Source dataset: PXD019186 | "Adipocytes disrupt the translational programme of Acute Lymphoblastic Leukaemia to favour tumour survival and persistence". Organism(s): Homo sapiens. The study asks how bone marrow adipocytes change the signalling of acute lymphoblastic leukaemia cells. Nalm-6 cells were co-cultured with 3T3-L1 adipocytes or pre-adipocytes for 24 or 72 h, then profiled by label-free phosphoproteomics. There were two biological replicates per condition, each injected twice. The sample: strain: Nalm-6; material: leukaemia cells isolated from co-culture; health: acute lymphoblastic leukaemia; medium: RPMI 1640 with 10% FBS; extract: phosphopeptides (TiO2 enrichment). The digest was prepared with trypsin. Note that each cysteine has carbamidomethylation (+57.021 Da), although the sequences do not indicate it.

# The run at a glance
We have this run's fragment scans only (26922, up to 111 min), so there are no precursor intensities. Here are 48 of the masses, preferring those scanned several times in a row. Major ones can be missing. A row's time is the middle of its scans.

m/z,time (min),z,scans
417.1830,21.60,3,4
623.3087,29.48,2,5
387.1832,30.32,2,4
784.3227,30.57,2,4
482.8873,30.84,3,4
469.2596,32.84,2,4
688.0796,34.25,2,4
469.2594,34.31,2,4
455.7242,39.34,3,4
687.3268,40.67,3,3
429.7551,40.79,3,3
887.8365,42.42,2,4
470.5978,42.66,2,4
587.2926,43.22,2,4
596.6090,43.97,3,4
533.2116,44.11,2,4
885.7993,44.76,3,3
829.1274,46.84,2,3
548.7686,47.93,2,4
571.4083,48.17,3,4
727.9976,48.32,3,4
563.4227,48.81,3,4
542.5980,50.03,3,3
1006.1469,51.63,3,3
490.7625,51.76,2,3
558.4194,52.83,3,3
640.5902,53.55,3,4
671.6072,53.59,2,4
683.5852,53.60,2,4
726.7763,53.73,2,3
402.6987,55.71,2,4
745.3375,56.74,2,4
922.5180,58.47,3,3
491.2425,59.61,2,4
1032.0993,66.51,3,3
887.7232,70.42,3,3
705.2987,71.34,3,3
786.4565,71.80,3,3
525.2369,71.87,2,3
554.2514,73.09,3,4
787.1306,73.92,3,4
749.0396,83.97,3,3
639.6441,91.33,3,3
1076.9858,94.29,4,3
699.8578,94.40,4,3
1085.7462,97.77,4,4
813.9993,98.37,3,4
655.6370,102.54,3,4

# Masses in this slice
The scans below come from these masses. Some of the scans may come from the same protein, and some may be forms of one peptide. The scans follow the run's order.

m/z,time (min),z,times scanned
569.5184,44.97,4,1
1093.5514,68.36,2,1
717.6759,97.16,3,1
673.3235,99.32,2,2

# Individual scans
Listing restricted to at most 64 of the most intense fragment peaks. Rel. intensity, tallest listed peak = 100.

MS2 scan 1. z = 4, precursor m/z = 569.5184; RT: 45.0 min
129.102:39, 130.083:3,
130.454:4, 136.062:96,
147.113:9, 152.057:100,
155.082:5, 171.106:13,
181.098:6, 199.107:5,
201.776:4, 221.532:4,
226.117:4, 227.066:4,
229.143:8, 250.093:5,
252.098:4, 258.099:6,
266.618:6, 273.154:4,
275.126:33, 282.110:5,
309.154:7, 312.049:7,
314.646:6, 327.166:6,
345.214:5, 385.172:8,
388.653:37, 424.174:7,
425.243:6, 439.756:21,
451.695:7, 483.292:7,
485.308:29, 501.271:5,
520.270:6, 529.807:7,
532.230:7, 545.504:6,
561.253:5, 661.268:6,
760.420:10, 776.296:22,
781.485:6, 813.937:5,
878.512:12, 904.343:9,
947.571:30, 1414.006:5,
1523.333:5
Marked peaks:
| m/z | ion |
|---|---|
| 147.113 | y1 |
| 485.308 | y4 |
| 781.485 | y7 |
| 275.126 | b2 |
| 532.230 | b4 |
| 266.618 | b4^2 |
| 661.268 | b5 |
| 776.296 | b6 |
| 388.653 | b6^2 |
| 424.174 | b7^2 |
| 904.343 | b8 |
| 129.102 | y1-H2O |
| 947.571 | y9-H3PO4 |
| 385.172 | b3-H2O |
| 258.099 | b4-NH3^2 |
| 226.117 | internal AGP |
| 309.154 | internal PTQ-H2O |
| 327.166 | internal PTQ |
Peptide candidates:
#1 HHQEEDAGPTQPS[+79.9663]PAKPQLK [moderate, 65%]
#2 HHQEEDAGPT[+79.9663]QPSPAKPQLK [very low, 35%]
Source protein: INO80 complex subunit B (INO80B, Q9C086)

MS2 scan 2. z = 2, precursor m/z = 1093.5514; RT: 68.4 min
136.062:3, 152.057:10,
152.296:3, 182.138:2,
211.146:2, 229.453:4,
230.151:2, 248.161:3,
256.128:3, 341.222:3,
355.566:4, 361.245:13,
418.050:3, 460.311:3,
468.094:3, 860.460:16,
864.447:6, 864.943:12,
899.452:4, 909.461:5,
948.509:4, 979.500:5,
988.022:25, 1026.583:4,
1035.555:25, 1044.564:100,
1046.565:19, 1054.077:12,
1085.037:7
Marked peaks:
| m/z | ion |
|---|---|
| 248.161 | y2 |
| 361.245 | y3 |
| 460.311 | y4 |
| 909.461 | y17^2 |
| 211.146 | b2 |
| 230.151 | y2-H2O |
| 860.460 | y17-H3PO4^2 |
| 988.022 | y20-H3PO4^2 |
| 1046.565 | b12-H3PO4 |
| 864.447 | b18-H3PO4^2 |
| 1044.564 | prec-H3PO4^2 |
| 1085.037 | prec-NH3^2 |
| 256.128 | internal PGT |
| 341.222 | internal QVL |
| 864.943 | b18-H3PO4^2 iso1 |
Peptide candidates:
#1 IPGTPGAGGRLS[+79.9663]PENNQVLTK [high, 90%]
Source protein: Transcription initiation factor TFIID subunit 12 (TAF12, Q16514)

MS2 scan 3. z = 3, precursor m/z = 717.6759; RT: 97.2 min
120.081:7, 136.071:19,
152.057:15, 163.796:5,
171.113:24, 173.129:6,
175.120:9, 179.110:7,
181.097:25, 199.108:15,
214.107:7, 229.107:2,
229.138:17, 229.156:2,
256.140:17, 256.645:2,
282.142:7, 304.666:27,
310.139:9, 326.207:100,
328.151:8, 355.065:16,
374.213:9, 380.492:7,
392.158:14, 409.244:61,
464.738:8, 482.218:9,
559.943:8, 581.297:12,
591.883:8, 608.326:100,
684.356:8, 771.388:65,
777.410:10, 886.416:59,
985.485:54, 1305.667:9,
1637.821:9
Marked peaks:
| m/z | ion |
|---|---|
| 175.120 | y1 |
| 374.213 | y3 |
| 256.140 | y4^2 |
| 608.326 | y5 |
| 304.666 | y5^2 |
| 771.388 | y6 |
| 886.416 | y7 |
| 985.485 | y8 |
| 199.108 | b2 |
| 328.151 | b3 |
| 684.356 | y12-H3PO4^2 |
| 777.410 | y14-H3PO4^2 |
| 181.097 | b2-H2O |
| 310.139 | b3-H2O |
| 581.297 | b6-H2O |
| 171.113 | a2 |
Peptide candidates:
#1 PTEATVSLS[+79.9663]SLVDYPHQAR [low, 60%]
#2 PTEATVSLSS[+79.9663]LVDYPHQAR [very low, 30%]
#3 PTEATVS[+79.9663]LSSLVDYPHQAR [very low, 10%]
Source protein: Rho GTPase-activating protein 45 (ARHGAP45, Q92619)

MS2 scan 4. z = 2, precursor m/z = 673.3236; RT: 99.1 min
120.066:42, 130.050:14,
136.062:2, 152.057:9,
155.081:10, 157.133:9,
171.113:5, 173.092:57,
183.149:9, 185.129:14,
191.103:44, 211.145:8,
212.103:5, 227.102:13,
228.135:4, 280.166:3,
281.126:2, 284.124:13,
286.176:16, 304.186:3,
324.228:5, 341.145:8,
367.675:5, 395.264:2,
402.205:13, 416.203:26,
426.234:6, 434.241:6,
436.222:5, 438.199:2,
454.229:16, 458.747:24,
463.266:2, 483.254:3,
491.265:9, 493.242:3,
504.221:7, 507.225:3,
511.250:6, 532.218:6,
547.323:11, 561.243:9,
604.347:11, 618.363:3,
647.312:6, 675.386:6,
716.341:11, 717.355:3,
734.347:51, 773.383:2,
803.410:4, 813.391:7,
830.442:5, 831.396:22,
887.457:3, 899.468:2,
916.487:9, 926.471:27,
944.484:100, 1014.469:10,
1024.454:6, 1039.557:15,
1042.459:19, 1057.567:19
Marked peaks:
| m/z | ion |
|---|---|
| 120.066 | y1 |
| 191.103 | y2 |
| 304.186 | y3 |
| 171.113 | b2 |
| 228.135 | b3 |
| 454.229 | b5 |
| 511.250 | b6 |
| 1042.459 | b11 |
| 173.092 | y2-H2O |
| 286.176 | y3-H2O |
| 436.222 | b5-H2O |
| 493.242 | b6-H2O |
| 647.312 | b8-H2O |
| 734.347 | b9-H3PO4 |
| 831.396 | b10-H3PO4 |
| 944.484 | b11-H3PO4 |
| 1024.454 | b11-H2O |
| 1057.567 | b12-H3PO4 |
| 426.234 | a5 |
| 483.254 | a6 |
| 1014.469 | a11 |
| 155.081 | internal GP |
| 157.133 | internal LA-CO |
| 183.149 | internal PL-CO |
| 185.129 | internal LA |
| 211.145 | internal PL |
| 212.103 | internal GGP |
| 227.102 | internal PE |
| 284.124 | internal GPE |
| 324.228 | internal PLL |
| 341.145 | internal GGPE |
| 395.264 | internal PLLA |
| 438.199 | internal PEGPG |
| 532.218 | internal PGS[+79.9663]PL |
Peptide candidates:
#1 LGGPEGPGS[+79.9663]PLLAT [very high, 99%]
Source protein: INO80 complex subunit B (INO80B, Q9C086)

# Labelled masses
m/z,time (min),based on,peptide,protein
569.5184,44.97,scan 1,HHQEEDAGPTQPS[+79.9663]PAKPQLK (site uncertain),INO80B
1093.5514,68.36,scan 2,IPGTPGAGGRLS[+79.9663]PENNQVLTK,TAF12
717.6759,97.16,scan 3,PTEATVSLS[+79.9663]SLVDYPHQAR (site uncertain),ARHGAP45
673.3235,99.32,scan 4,LGGPEGPGS[+79.9663]PLLAT,INO80B

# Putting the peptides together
- Scans 1 and 4: 2 peptides of INO80 complex subunit B (INO80B, Q9C086). These scans cover residues 51-70 and 343-356 of its 356 residues.